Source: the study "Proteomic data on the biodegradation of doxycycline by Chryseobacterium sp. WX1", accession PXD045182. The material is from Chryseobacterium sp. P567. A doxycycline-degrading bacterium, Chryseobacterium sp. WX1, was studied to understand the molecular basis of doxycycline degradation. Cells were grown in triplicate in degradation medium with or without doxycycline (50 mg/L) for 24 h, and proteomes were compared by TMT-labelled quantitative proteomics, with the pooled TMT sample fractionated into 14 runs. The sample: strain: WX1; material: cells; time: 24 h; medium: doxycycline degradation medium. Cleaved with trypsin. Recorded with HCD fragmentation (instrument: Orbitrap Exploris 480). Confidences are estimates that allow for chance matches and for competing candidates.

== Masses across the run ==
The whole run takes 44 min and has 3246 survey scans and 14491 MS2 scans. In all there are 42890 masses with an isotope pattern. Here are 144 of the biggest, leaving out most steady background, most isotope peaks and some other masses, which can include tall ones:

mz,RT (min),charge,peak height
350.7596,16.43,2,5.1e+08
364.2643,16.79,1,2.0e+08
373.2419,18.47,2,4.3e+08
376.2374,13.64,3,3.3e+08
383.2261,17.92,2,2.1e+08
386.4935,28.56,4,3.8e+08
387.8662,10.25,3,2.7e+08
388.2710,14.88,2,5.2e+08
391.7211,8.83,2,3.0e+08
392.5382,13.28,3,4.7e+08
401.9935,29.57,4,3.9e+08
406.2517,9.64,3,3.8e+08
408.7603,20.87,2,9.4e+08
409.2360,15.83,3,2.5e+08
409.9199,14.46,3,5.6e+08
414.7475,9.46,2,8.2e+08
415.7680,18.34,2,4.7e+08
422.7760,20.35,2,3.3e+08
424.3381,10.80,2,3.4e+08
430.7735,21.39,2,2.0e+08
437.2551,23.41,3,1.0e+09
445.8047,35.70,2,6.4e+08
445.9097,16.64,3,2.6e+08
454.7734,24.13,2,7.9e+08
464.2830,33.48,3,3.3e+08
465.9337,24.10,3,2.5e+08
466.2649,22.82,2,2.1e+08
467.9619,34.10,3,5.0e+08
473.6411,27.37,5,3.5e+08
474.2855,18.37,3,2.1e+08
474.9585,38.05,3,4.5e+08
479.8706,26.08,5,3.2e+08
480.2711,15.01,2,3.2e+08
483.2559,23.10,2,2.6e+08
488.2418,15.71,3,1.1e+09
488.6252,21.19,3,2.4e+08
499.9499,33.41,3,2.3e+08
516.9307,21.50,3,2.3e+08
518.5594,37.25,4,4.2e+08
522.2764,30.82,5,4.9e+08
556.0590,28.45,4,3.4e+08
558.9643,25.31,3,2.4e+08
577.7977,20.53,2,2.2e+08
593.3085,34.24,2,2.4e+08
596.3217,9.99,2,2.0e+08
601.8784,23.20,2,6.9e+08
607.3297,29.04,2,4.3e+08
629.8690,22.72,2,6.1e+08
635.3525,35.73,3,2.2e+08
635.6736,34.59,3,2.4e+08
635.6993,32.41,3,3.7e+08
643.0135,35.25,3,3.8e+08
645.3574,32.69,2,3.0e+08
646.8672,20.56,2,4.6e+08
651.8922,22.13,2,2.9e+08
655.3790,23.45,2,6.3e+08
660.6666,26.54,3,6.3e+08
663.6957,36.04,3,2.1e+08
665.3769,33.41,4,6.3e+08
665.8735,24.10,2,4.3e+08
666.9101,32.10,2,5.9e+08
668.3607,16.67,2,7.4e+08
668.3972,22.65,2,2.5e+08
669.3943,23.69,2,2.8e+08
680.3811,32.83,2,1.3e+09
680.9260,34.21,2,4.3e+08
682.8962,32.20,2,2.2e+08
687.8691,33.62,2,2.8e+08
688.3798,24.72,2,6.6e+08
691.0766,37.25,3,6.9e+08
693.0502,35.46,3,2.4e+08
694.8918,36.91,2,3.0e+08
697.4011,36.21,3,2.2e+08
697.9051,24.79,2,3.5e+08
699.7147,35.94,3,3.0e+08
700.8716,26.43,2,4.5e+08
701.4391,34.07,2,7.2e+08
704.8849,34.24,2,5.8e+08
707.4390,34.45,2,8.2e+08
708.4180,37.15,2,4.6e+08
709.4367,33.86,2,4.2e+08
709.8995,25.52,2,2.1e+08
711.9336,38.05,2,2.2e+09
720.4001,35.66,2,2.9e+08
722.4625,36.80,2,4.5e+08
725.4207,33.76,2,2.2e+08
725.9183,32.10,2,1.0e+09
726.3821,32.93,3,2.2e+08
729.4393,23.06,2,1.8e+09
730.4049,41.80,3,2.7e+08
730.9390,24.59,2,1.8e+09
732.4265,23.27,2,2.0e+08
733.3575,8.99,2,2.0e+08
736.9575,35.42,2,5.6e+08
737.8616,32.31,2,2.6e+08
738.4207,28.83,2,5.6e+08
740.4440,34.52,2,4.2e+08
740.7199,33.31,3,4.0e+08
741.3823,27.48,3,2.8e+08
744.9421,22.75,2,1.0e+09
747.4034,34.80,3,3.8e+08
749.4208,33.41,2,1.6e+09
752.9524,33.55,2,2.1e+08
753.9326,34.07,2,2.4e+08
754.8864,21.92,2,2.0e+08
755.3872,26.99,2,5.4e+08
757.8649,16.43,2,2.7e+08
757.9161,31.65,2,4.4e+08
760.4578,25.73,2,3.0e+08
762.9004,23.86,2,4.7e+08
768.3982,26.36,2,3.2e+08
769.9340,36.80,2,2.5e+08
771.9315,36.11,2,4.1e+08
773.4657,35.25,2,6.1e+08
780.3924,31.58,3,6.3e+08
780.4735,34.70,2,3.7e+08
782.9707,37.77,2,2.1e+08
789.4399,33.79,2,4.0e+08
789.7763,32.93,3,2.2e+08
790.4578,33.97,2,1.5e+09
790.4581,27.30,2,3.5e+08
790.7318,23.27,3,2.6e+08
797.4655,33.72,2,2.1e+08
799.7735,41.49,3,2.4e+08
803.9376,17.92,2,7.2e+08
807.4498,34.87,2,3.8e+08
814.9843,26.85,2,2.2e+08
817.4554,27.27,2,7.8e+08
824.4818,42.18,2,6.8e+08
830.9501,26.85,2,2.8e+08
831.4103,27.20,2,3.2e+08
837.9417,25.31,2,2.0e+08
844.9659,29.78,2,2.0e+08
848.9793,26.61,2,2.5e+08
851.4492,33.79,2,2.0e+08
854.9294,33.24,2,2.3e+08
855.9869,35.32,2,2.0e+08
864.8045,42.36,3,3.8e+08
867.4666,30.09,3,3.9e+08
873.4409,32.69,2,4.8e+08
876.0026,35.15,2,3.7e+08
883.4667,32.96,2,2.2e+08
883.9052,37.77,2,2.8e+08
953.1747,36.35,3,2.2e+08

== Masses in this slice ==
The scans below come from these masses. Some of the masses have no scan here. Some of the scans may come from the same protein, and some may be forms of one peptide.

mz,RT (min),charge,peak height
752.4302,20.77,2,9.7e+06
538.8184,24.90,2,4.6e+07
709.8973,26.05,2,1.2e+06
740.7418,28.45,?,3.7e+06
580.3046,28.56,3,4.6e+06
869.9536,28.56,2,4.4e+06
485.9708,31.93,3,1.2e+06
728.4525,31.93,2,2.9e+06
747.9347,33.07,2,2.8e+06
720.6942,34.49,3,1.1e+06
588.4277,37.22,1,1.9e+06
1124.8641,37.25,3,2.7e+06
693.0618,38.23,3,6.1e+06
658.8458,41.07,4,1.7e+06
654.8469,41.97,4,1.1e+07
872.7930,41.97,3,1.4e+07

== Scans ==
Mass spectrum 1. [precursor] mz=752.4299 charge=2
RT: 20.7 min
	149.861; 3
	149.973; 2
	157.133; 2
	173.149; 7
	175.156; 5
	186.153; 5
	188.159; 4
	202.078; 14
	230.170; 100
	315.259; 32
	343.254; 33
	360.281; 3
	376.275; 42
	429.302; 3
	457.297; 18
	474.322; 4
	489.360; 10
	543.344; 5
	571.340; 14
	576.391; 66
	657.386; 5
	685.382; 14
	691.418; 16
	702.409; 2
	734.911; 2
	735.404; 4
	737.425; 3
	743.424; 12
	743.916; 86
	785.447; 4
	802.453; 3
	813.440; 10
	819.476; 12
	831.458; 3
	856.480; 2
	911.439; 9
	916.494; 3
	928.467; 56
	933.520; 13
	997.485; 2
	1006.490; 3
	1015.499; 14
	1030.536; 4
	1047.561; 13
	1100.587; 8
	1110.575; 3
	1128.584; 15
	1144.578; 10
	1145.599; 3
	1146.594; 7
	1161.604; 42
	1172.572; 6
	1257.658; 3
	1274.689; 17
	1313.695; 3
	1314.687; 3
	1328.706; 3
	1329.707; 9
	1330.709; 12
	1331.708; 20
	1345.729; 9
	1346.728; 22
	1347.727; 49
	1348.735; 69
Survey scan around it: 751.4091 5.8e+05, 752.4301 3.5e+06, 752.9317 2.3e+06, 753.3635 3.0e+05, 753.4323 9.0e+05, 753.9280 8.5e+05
Matches:
1. (tmt)-INNNQDSLK(tmt) [very strong, 99%]
Identified fragments:
- 230.170: whole tag
- 743.916: p-NH3^2+
- 576.391: y3
- 928.467: b6
- 376.275: y1
- 1161.604: y8
- 343.254: b1
- 315.259: a1
- 457.297: b2
- 691.418: y4
- 1128.584: b8
- 1015.499: b7
- 685.382: b4
- 571.340: b3
- 1047.561: y7
- 933.520: y6
- 743.424: p-H2O^2+
- 819.476: y5
- 489.360: y2
- 813.440: b5
- 1144.578: y8-NH3
- 911.439: b6-NH3
- 1100.587: a8
- 657.386: a4
- 543.344: a3
- 785.447: a5
- 1030.536: y7-NH3
- 802.453: y5-NH3
- 429.302: a2
- 916.494: y6-NH3
- 1110.575: b8-H2O
- 997.485: b7-H2O

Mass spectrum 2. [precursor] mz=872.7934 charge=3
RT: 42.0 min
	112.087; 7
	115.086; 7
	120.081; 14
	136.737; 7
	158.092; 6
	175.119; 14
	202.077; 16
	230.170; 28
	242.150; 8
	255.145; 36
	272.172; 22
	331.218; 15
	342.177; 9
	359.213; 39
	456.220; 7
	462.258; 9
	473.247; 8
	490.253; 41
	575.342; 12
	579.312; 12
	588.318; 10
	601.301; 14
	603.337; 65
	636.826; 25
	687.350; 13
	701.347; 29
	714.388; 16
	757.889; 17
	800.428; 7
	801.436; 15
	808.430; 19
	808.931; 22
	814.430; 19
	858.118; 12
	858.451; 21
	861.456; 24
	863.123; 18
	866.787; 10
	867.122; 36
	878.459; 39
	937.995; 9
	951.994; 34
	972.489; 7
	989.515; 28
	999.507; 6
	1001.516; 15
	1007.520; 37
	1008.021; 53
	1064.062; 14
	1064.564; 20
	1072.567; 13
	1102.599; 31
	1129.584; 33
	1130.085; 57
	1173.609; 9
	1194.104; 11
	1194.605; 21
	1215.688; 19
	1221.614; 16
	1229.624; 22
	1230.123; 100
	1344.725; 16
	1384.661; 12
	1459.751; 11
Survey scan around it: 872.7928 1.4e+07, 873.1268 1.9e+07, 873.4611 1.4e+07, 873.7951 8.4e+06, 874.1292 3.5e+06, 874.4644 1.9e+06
Matches:
1. (tmt)-EMLPTAERDEILQFIQNSPR [very strong, 99%]
Identified fragments:
- 603.337: b3
- 1130.085: b17^2+ M+1
- 1008.021: y17^2+ M+1
- 490.253: b2
- 878.459: b13^2+
- 359.213: b1
- 1007.520: y17^2+
- 867.122: p-NH3^3+
- 255.145: y2-NH3
- 951.994: b14^2+
- 1129.584: b17^2+
- 1102.599: y9
- 701.347: b10^2+
- 230.170: whole tag
- 989.515: y8
- 636.826: b9^2+
- 861.456: y7
- 808.931: y13^2+ M+1
- 272.172: y2
- 1064.564: y18^2+ M+1
- 814.430: b12^2+
- 808.430: y13^2+
- 1215.688: y10
- 757.889: b11^2+
- 1344.725: y11
- 714.388: y6
- 801.436: b5
- 1001.516: b7
- 331.218: a1
- 601.301: y5
- 1064.062: y18^2+
- 120.081: imm(F)
- 175.119: y1
- 1072.567: b16^2+
- 575.342: a3
- 579.312: b8^2+
- 1384.661: b10-NH3
- 1459.751: y12
- 866.787: p-H2O^3+
- 342.177: y3-NH3
- 462.258: a2
- 473.247: y4
- 242.150: int LQ
- 972.489: y8-NH3
- 456.220: y4-NH3
- 112.087: imm(R-NH3)
- 158.092: y1-NH3

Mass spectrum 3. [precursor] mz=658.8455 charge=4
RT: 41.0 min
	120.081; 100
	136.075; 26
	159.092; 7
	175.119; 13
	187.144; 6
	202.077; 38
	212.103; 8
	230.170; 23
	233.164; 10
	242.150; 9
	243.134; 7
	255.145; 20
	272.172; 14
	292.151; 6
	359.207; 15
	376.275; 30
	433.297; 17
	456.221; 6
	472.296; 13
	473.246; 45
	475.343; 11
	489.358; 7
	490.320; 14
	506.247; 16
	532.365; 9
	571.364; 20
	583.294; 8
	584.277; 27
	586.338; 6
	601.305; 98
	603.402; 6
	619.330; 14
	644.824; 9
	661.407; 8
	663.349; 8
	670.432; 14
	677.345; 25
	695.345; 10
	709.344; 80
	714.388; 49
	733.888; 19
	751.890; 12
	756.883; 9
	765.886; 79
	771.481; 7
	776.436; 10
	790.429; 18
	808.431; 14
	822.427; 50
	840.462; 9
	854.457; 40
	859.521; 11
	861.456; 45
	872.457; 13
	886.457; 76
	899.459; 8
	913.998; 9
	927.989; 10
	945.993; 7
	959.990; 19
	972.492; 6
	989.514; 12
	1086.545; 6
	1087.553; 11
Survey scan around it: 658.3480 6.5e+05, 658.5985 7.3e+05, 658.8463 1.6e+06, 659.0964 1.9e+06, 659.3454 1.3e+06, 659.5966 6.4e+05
Relative to scan 2, this peptide measures about 15.99 Da heavier. The peaks in common include that scan's y1, y2, y4, y5, y6, y7, y8 and y13^2+. Shifted by that mass, divided by the ion's charge: that scan's b2 to 506.247, b3 to 619.330, b9^2+ to 644.824, b10^2+ to 709.344, b11^2+ to 765.886.
Matches:
1. (tmt)-EM(ox)LPTAERDEILQFIQNSPR [very strong, 99%]
Identified fragments:
- 120.081: imm(F)
- 601.305: y5
- 709.344: b10^2+
- 765.886: b11^2+
- 886.457: b13^2+
- 822.427: b12^2+
- 714.388: y6
- 473.246: y4
- 861.456: y7
- 584.277: y5-NH3
- 230.170: whole tag
- 255.145: y2-NH3
- 959.990: b14^2+
- 506.247: b2
- 619.330: b3
- 272.172: y2
- 808.431: y13^2+
- 175.119: y1
- 989.514: y8
- 242.150: int LQ
- 756.883: b11-H2O^2+
- 644.824: b9^2+
- 583.294: y5-H2O
- 899.459: y15-H2O^2+
- 243.134: int EI
- 292.151: y5-H2O^2+
- 456.221: y4-NH3
- 972.492: y8-NH3

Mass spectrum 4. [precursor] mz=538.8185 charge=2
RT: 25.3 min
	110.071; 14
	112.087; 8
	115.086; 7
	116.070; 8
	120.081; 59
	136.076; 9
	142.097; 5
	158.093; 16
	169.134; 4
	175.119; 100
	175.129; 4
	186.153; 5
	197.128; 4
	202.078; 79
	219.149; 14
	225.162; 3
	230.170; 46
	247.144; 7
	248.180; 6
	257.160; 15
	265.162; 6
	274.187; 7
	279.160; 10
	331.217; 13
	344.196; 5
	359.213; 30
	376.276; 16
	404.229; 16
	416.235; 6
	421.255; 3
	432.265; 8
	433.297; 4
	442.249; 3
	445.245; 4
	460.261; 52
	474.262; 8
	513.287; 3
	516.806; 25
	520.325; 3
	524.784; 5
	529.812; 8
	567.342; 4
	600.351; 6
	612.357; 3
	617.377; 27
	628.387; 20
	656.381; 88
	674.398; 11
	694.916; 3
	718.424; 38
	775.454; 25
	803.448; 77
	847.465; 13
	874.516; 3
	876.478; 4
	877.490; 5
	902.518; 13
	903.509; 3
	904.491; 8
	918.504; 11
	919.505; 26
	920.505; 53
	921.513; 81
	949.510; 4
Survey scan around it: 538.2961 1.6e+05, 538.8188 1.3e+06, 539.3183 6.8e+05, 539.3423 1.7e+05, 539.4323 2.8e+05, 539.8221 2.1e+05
Matches:
1. (tmt)-ETPVFVR [very strong, 99%]
Identified fragments:
- 175.119: y1
- 656.381: b4
- 803.448: b5
- 120.081: imm(F)
- 460.261: b2
- 230.170: whole tag
- 718.424: y6
- 359.213: b1
- 617.377: y5
- 775.454: a5
- 628.387: a4
- 404.229: y3-NH3
- 158.093: y1-NH3
- 257.160: y2-NH3
- 219.149: int VF-CO
- 902.518: b6
- 331.217: a1
- 432.265: a2
- 112.087: imm(R-NH3)
- 529.812: p-H2O^2+
- 274.187: y2
- 247.144: int VF
- 600.351: y5-NH3
- 344.196: int PVF
- 197.128: int PV
- 445.245: int TPVF
- 169.134: int PV-CO
- 421.255: y3
- 520.325: y4
- 442.249: b2-H2O

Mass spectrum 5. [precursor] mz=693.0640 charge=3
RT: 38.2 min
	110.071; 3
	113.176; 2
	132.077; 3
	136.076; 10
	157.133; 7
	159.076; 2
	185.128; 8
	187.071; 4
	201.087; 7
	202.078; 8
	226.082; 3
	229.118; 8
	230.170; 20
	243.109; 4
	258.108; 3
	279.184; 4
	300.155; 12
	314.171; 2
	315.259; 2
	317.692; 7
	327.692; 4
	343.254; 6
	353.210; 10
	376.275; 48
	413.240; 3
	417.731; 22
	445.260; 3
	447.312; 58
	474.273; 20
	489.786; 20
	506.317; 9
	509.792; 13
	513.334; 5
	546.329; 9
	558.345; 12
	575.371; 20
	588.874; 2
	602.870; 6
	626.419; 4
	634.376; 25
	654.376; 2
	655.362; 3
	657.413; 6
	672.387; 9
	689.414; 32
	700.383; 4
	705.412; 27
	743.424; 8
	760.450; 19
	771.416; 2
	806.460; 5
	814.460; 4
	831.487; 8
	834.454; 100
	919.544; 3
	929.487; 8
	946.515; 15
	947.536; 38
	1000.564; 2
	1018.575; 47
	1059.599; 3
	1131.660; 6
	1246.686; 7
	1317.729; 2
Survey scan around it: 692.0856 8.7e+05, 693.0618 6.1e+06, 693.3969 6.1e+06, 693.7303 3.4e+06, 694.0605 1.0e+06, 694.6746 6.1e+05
Matches:
1. (tmt)-LYQAELAIDAANQAK(tmt) [very strong, 99%]
Identified fragments:
- 834.454: b5
- 447.312: y2
- 376.275: y1
- 1018.575: b7
- 947.536: b6
- 689.414: y4
- 705.412: b4
- 634.376: b3
- 575.371: y3
- 230.170: whole tag
- 760.450: y5
- 946.515: y7
- 300.155: int AID
- 558.345: y3-NH3
- 136.076: imm(Y)
- 672.387: y4-NH3
- 506.317: b2
- 929.487: y7-NH3
- 743.424: y5-NH3
- 229.118: int ID
- 185.128: int LA
- 831.487: y6
- 1246.686: b9
- 157.133: int LA-CO
- 201.087: int AE
- 343.254: b1
- 1131.660: b8
- 806.460: a5
- 814.460: y6-NH3
- 187.071: int DA
- 243.109: int NQ
- 1059.599: y8
- 413.240: int LAID
- 919.544: a6
- 258.108: int DAA
- 1000.564: b7-H2O
- 159.076: int DA-CO
- 315.259: a1
- 1317.729: b10
- 314.171: int AEL

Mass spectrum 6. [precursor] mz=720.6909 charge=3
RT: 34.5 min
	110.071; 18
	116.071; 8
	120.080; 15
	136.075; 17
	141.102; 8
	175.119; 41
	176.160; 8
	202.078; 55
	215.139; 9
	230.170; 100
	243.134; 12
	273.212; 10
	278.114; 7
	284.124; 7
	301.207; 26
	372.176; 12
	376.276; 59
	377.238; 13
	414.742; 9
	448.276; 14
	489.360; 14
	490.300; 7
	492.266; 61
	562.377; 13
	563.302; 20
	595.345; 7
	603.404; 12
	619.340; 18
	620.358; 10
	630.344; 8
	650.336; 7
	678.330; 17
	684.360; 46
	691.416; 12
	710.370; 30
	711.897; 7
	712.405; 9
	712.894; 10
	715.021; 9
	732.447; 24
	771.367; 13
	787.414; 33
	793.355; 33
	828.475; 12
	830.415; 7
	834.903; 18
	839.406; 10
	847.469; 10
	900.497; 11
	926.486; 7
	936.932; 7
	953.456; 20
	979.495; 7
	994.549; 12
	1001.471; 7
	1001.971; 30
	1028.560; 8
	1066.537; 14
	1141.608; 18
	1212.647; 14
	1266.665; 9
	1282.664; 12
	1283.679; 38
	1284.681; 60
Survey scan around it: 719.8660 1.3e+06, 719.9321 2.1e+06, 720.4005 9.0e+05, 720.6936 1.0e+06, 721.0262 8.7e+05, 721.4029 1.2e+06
Matches: unknown

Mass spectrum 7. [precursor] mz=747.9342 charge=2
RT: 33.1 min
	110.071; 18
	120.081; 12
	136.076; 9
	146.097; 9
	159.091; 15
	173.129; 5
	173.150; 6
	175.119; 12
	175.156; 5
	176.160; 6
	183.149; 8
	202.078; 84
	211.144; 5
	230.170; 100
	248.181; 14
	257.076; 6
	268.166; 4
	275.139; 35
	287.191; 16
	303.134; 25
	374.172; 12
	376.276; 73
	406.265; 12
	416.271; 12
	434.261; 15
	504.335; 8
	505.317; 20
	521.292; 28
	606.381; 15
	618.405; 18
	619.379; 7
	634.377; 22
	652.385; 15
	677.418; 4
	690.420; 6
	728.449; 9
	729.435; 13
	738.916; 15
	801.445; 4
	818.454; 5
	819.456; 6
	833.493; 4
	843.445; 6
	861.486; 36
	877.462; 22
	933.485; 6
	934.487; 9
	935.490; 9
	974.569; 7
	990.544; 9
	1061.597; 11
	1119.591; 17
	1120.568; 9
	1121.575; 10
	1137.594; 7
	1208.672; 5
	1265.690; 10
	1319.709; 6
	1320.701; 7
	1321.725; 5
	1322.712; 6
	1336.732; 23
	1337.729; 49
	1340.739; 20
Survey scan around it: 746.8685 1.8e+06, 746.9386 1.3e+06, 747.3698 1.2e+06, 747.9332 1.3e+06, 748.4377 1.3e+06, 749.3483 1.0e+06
Matches:
1. (tmt)-GFSLN(deam)QIEK(tmt) [strong, 95%]
2. (tmt)-GFSLNQ(deam)IEK(tmt) [very weak, 5%]
Identified fragments (top candidate):
- 230.170: whole tag
- 376.276: y1
- 861.486: y5
- 521.292: b3
- 877.462: b6
- 634.377: b4
- 505.317: y2
- 618.405: y3
- 1119.591: b8
- 287.191: b1
- 606.381: a4
- 434.261: b2
- 729.435: y4-NH3
- 120.081: imm(F)
- 406.265: a2
- 1061.597: y7
- 990.544: b7
- 728.449: y4-H2O
- 974.569: y6
- 1208.672: y8

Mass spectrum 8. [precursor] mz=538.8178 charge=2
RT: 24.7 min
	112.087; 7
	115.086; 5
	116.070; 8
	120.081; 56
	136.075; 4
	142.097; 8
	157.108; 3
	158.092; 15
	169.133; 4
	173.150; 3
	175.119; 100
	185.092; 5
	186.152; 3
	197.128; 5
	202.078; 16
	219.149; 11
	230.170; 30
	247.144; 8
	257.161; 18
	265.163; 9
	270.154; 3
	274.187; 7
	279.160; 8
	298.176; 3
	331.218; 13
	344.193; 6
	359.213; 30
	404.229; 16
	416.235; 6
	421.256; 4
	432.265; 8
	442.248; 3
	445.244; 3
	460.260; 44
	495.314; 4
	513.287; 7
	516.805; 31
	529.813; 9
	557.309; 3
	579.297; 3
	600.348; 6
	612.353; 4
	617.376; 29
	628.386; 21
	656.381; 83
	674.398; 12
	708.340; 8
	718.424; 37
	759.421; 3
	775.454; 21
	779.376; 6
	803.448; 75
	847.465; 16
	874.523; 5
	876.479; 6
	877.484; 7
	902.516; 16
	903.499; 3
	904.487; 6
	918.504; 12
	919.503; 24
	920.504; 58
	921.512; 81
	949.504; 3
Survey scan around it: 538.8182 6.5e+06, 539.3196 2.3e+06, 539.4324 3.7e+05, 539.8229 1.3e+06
The same precursor as scan 4. Recurring here: scan 4's b4, b5, b6, y1, y2, y3, y5 and y6.
Matches:
1. (tmt)-ETPVFVR [very strong, 99%]
Identified fragments:
- 175.119: y1
- 656.381: b4
- 803.448: b5
- 120.081: imm(F)
- 460.260: b2
- 718.424: y6
- 230.170: whole tag
- 359.213: b1
- 617.376: y5
- 775.454: a5
- 628.386: a4
- 257.161: y2-NH3
- 902.516: b6
- 404.229: y3-NH3
- 158.092: y1-NH3
- 331.218: a1
- 219.149: int VF-CO
- 529.813: p-H2O^2+
- 432.265: a2
- 247.144: int VF
- 112.087: imm(R-NH3)
- 274.187: y2
- 600.348: y5-NH3
- 197.128: int PV
- 874.523: a6
- 169.133: int PV-CO
- 421.256: y3
- 557.309: b3
- 298.176: int TPV
- 442.248: b2-H2O
- 445.244: int TPVF
- 157.108: y1-H2O

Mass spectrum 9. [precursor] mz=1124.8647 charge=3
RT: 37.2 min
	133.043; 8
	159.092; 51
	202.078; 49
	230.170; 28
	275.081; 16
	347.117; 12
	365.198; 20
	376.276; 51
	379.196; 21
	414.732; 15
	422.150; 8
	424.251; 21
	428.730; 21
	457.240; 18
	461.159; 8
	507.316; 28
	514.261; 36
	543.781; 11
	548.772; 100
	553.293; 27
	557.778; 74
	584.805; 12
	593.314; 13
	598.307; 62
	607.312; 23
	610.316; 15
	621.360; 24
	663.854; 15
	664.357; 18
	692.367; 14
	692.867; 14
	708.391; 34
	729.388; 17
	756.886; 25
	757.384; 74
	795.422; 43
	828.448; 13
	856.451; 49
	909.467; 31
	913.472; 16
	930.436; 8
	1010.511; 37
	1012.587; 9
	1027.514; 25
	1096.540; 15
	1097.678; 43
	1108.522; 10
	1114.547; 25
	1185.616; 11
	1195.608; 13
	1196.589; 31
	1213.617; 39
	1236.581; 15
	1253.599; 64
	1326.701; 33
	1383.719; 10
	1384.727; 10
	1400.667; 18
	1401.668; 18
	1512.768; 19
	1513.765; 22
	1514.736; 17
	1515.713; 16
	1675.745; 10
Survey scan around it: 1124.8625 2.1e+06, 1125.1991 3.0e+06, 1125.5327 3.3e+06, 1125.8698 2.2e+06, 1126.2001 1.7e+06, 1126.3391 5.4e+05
Matches:
1. (tmt)-GHEGFVGNSVIGEWC(cam)NFGADTNSSNMK(tmt) [very strong, 99%]
Identified fragments:
- 548.772: b9-H2O^2+
- 557.778: b9^2+
- 757.384: b5
- 1253.599: y10
- 598.307: b10-H2O^2+
- 159.092: imm(W)
- 376.276: y1
- 856.451: b6
- 795.422: y5
- 1213.617: b10
- 1010.511: y7
- 514.261: b8^2+
- 708.391: y4
- 1326.701: b11
- 909.467: y6
- 230.170: whole tag
- 507.316: y2
- 553.293: b3
- 1027.514: b8
- 756.886: b13^2+
- 1114.547: b9
- 621.360: y3
- 607.312: b10^2+
- 1513.765: b13 M+1
- 379.196: b5^2+
- 428.730: b6^2+
- 424.251: b2
- 1512.768: b13
- 457.240: b7^2+
- 1401.668: y11 M+1
- 1400.667: y11
- 664.357: b11^2+ M+1
- 729.388: a5
- 275.081: int C(cam)N
- 913.472: b7
- 1096.540: b9-H2O
- 610.316: b4
- 663.854: b11^2+
- 1236.581: y10-NH3
- 692.867: b12^2+ M+1
- 692.367: b12^2+
- 1195.608: b10-H2O
- 347.117: int WC(cam)
- 1185.616: a10
- 1384.727: b12 M+1
- 1383.719: b12
- 1108.522: y8-NH3
- 461.159: int WC(cam)N
- 133.043: imm(C(cam))
- 422.150: int C(cam)NF

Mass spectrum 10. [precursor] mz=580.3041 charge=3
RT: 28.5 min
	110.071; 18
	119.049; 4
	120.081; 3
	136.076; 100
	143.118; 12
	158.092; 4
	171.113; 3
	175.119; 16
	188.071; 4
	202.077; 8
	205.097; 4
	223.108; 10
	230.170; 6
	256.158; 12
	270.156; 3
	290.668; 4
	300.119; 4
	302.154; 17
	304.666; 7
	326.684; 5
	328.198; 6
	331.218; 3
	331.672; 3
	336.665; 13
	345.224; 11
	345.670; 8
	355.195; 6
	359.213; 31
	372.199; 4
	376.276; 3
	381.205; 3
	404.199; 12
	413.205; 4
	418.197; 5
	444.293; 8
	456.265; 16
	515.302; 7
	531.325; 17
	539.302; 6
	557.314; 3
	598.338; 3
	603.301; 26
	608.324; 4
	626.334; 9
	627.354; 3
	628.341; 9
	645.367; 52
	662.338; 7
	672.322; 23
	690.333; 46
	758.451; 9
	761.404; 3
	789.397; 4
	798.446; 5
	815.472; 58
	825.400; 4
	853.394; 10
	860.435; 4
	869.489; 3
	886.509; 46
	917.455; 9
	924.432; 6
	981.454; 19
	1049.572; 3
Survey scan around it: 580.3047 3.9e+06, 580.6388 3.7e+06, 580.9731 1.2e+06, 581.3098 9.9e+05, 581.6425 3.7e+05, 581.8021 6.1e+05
Matches:
1. (tmt)-EPM(ox)SYAGINSVGLR [very strong, 99%]
Identified fragments:
- 136.076: imm(Y)
- 815.472: y8
- 645.367: y6
- 886.509: y9
- 690.333: b4
- 359.213: b1
- 603.301: b3
- 672.322: b4-H2O
- 981.454: b7
- 531.325: y5
- 456.265: b2
- 175.119: y1
- 143.118: int GI-CO
- 345.224: y3
- 853.394: b5
- 626.334: b4-CH4SO
- 758.451: y7
- 917.455: b7-CH4SO
- 628.341: y6-NH3
- 444.293: y4
- 662.338: a4
- 924.432: b6
- 230.170: whole tag
- 328.198: y3-NH3
- 539.302: b3-CH4SO
- 798.446: y8-NH3
- 825.400: a5
- 860.435: b6-CH4SO
- 158.092: y1-NH3
- 789.397: b5-CH4SO
- 869.489: y9-NH3
- 171.113: int GI
- 627.354: y6-H2O
- 331.218: a1
- 1049.572: y10

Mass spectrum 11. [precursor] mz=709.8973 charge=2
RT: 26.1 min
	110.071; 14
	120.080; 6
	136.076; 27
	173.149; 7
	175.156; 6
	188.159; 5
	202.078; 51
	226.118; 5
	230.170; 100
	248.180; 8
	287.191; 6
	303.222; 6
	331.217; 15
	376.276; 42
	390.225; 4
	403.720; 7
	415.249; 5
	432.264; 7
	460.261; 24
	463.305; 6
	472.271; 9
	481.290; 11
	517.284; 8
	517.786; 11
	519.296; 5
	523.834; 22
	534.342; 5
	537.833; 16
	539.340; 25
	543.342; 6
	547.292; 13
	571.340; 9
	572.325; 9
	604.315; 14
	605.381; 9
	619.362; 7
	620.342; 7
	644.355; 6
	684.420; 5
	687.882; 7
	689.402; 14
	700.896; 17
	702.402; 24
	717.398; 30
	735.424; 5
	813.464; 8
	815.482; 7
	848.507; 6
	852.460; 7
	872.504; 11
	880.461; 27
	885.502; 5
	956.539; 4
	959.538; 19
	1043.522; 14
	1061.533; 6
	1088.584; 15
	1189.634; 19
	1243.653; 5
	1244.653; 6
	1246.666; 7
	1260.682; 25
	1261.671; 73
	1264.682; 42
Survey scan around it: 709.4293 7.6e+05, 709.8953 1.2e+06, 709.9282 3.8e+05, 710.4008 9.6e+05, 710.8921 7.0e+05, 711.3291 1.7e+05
Matches:
1. (tmt)-TESGLYYK(tmt) [very strong, 99%]
Identified fragments:
- 230.170: whole tag
- 376.276: y1
- 717.398: b5
- 880.461: b6
- 136.076: imm(Y)
- 539.340: y2
- 702.402: y3
- 460.261: b2
- 959.538: y6
- 700.896: p-H2O^2+
- 331.217: b1
- 1088.584: y7
- 1043.522: b7
- 604.315: b4
- 689.402: a5
- 547.292: b3
- 872.504: y5
- 432.264: a2
- 815.482: y4
- 303.222: a1
- 519.296: a3

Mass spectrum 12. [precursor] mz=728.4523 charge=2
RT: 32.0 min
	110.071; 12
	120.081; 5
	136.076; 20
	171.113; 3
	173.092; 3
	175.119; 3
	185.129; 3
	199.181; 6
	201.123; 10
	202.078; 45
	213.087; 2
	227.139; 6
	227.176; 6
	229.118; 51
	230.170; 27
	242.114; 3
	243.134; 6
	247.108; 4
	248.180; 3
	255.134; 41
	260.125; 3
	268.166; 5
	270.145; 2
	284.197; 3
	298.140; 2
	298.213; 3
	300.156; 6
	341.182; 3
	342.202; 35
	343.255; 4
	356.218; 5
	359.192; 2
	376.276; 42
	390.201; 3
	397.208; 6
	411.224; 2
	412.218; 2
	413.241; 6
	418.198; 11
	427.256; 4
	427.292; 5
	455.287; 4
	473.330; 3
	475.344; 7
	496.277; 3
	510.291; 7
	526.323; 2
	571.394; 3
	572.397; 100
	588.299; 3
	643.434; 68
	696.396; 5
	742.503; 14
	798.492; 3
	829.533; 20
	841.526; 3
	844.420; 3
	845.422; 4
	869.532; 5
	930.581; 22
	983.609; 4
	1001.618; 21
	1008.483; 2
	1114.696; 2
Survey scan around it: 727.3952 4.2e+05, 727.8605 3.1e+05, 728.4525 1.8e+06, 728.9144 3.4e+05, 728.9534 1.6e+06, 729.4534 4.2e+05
Matches:
1. VELIATSVAPVK(tmt) [very strong, 99%]
Identified fragments:
- 572.397: y3
- 643.434: y4
- 229.118: b2
- 376.276: y1
- 342.202: b3
- 230.170: whole tag
- 930.581: y7
- 1001.618: y8
- 829.533: y6
- 742.503: y5
- 201.123: a2
- 475.344: y2
- 227.176: int LI
- 243.134: int EL
- 199.181: int LI-CO
- 696.396: b7-H2O
- 427.292: a4
- 356.218: int ELI
- 268.166: int VAP
- 455.287: b4
- 427.256: int ELIA
- 983.609: y8-H2O
- 185.129: int IA
- 171.113: int VA
- 260.125: int ATS
- 242.114: int ATS-H2O
- 173.092: int AT
- 298.213: int LIA
- 359.192: int ATSV
- 526.323: b5
- 1114.696: y9

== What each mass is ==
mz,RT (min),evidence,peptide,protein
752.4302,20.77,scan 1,(tmt)-INNNQDSLK(tmt),Catalase (A0A411DMR4)
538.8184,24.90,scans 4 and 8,(tmt)-ETPVFVR,Catalase (A0A411DMR4)
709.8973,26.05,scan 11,(tmt)-TESGLYYK(tmt),peptidylprolyl isomerase (A0AAD1DY86)
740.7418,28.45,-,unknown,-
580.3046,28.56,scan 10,(tmt)-EPM(ox)SYAGINSVGLR,lpxA
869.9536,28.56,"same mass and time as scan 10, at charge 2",(tmt)-EPM(ox)SYAGINSVGLR,lpxA
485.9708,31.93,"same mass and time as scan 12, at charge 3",VELIATSVAPVK(tmt),Catalase (A0A411DMR4)
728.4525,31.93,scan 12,VELIATSVAPVK(tmt),Catalase (A0A411DMR4)
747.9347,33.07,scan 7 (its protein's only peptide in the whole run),(tmt)-GFSLN(deam)QIEK(tmt) (site uncertain),Glucose-1-phosphate thymidylyltransferase (A0A411DTS6) (rests on one peptide)
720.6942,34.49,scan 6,unknown,-
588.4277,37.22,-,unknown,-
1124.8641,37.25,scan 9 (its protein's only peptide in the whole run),(tmt)-GHEGFVGNSVIGEWC(cam)NFGADTNSSNMK(tmt),Glucose-1-phosphate thymidylyltransferase (A0A411DTS6) (rests on one peptide)
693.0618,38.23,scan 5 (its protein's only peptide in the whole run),(tmt)-LYQAELAIDAANQAK(tmt),T9SS type A sorting domain-containing protein (A0A411DK38) (rests on one peptide)
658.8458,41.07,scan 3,(tmt)-EM(ox)LPTAERDEILQFIQNSPR,lpxA
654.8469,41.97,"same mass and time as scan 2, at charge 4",(tmt)-EMLPTAERDEILQFIQNSPR,lpxA
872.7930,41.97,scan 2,(tmt)-EMLPTAERDEILQFIQNSPR,lpxA

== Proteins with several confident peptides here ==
- Scans 1, 4, 8 and 12: 3 peptides of Catalase (EU348_10760, A0A411DMR4, Chryseobacterium indologenes). These scans cover residues 35-43, 106-112 and 587-598 of its 712 residues.
- Scans 2, 3 and 10: 2 peptides of Acyl-ACP--UDP-N-acetylglucosamine O-acyltransferase (lpxA, A0A1N7QN67, Chryseobacterium gambrini). These scans cover residues 183-196 and 232-251 of its 264 residues.
- Scans 7 and 9: 2 peptides of Glucose-1-phosphate thymidylyltransferase (EU348_01515, A0A411DTS6, Chryseobacterium indologenes). These scans cover residues 107-115 and 249-275 of its 386 residues.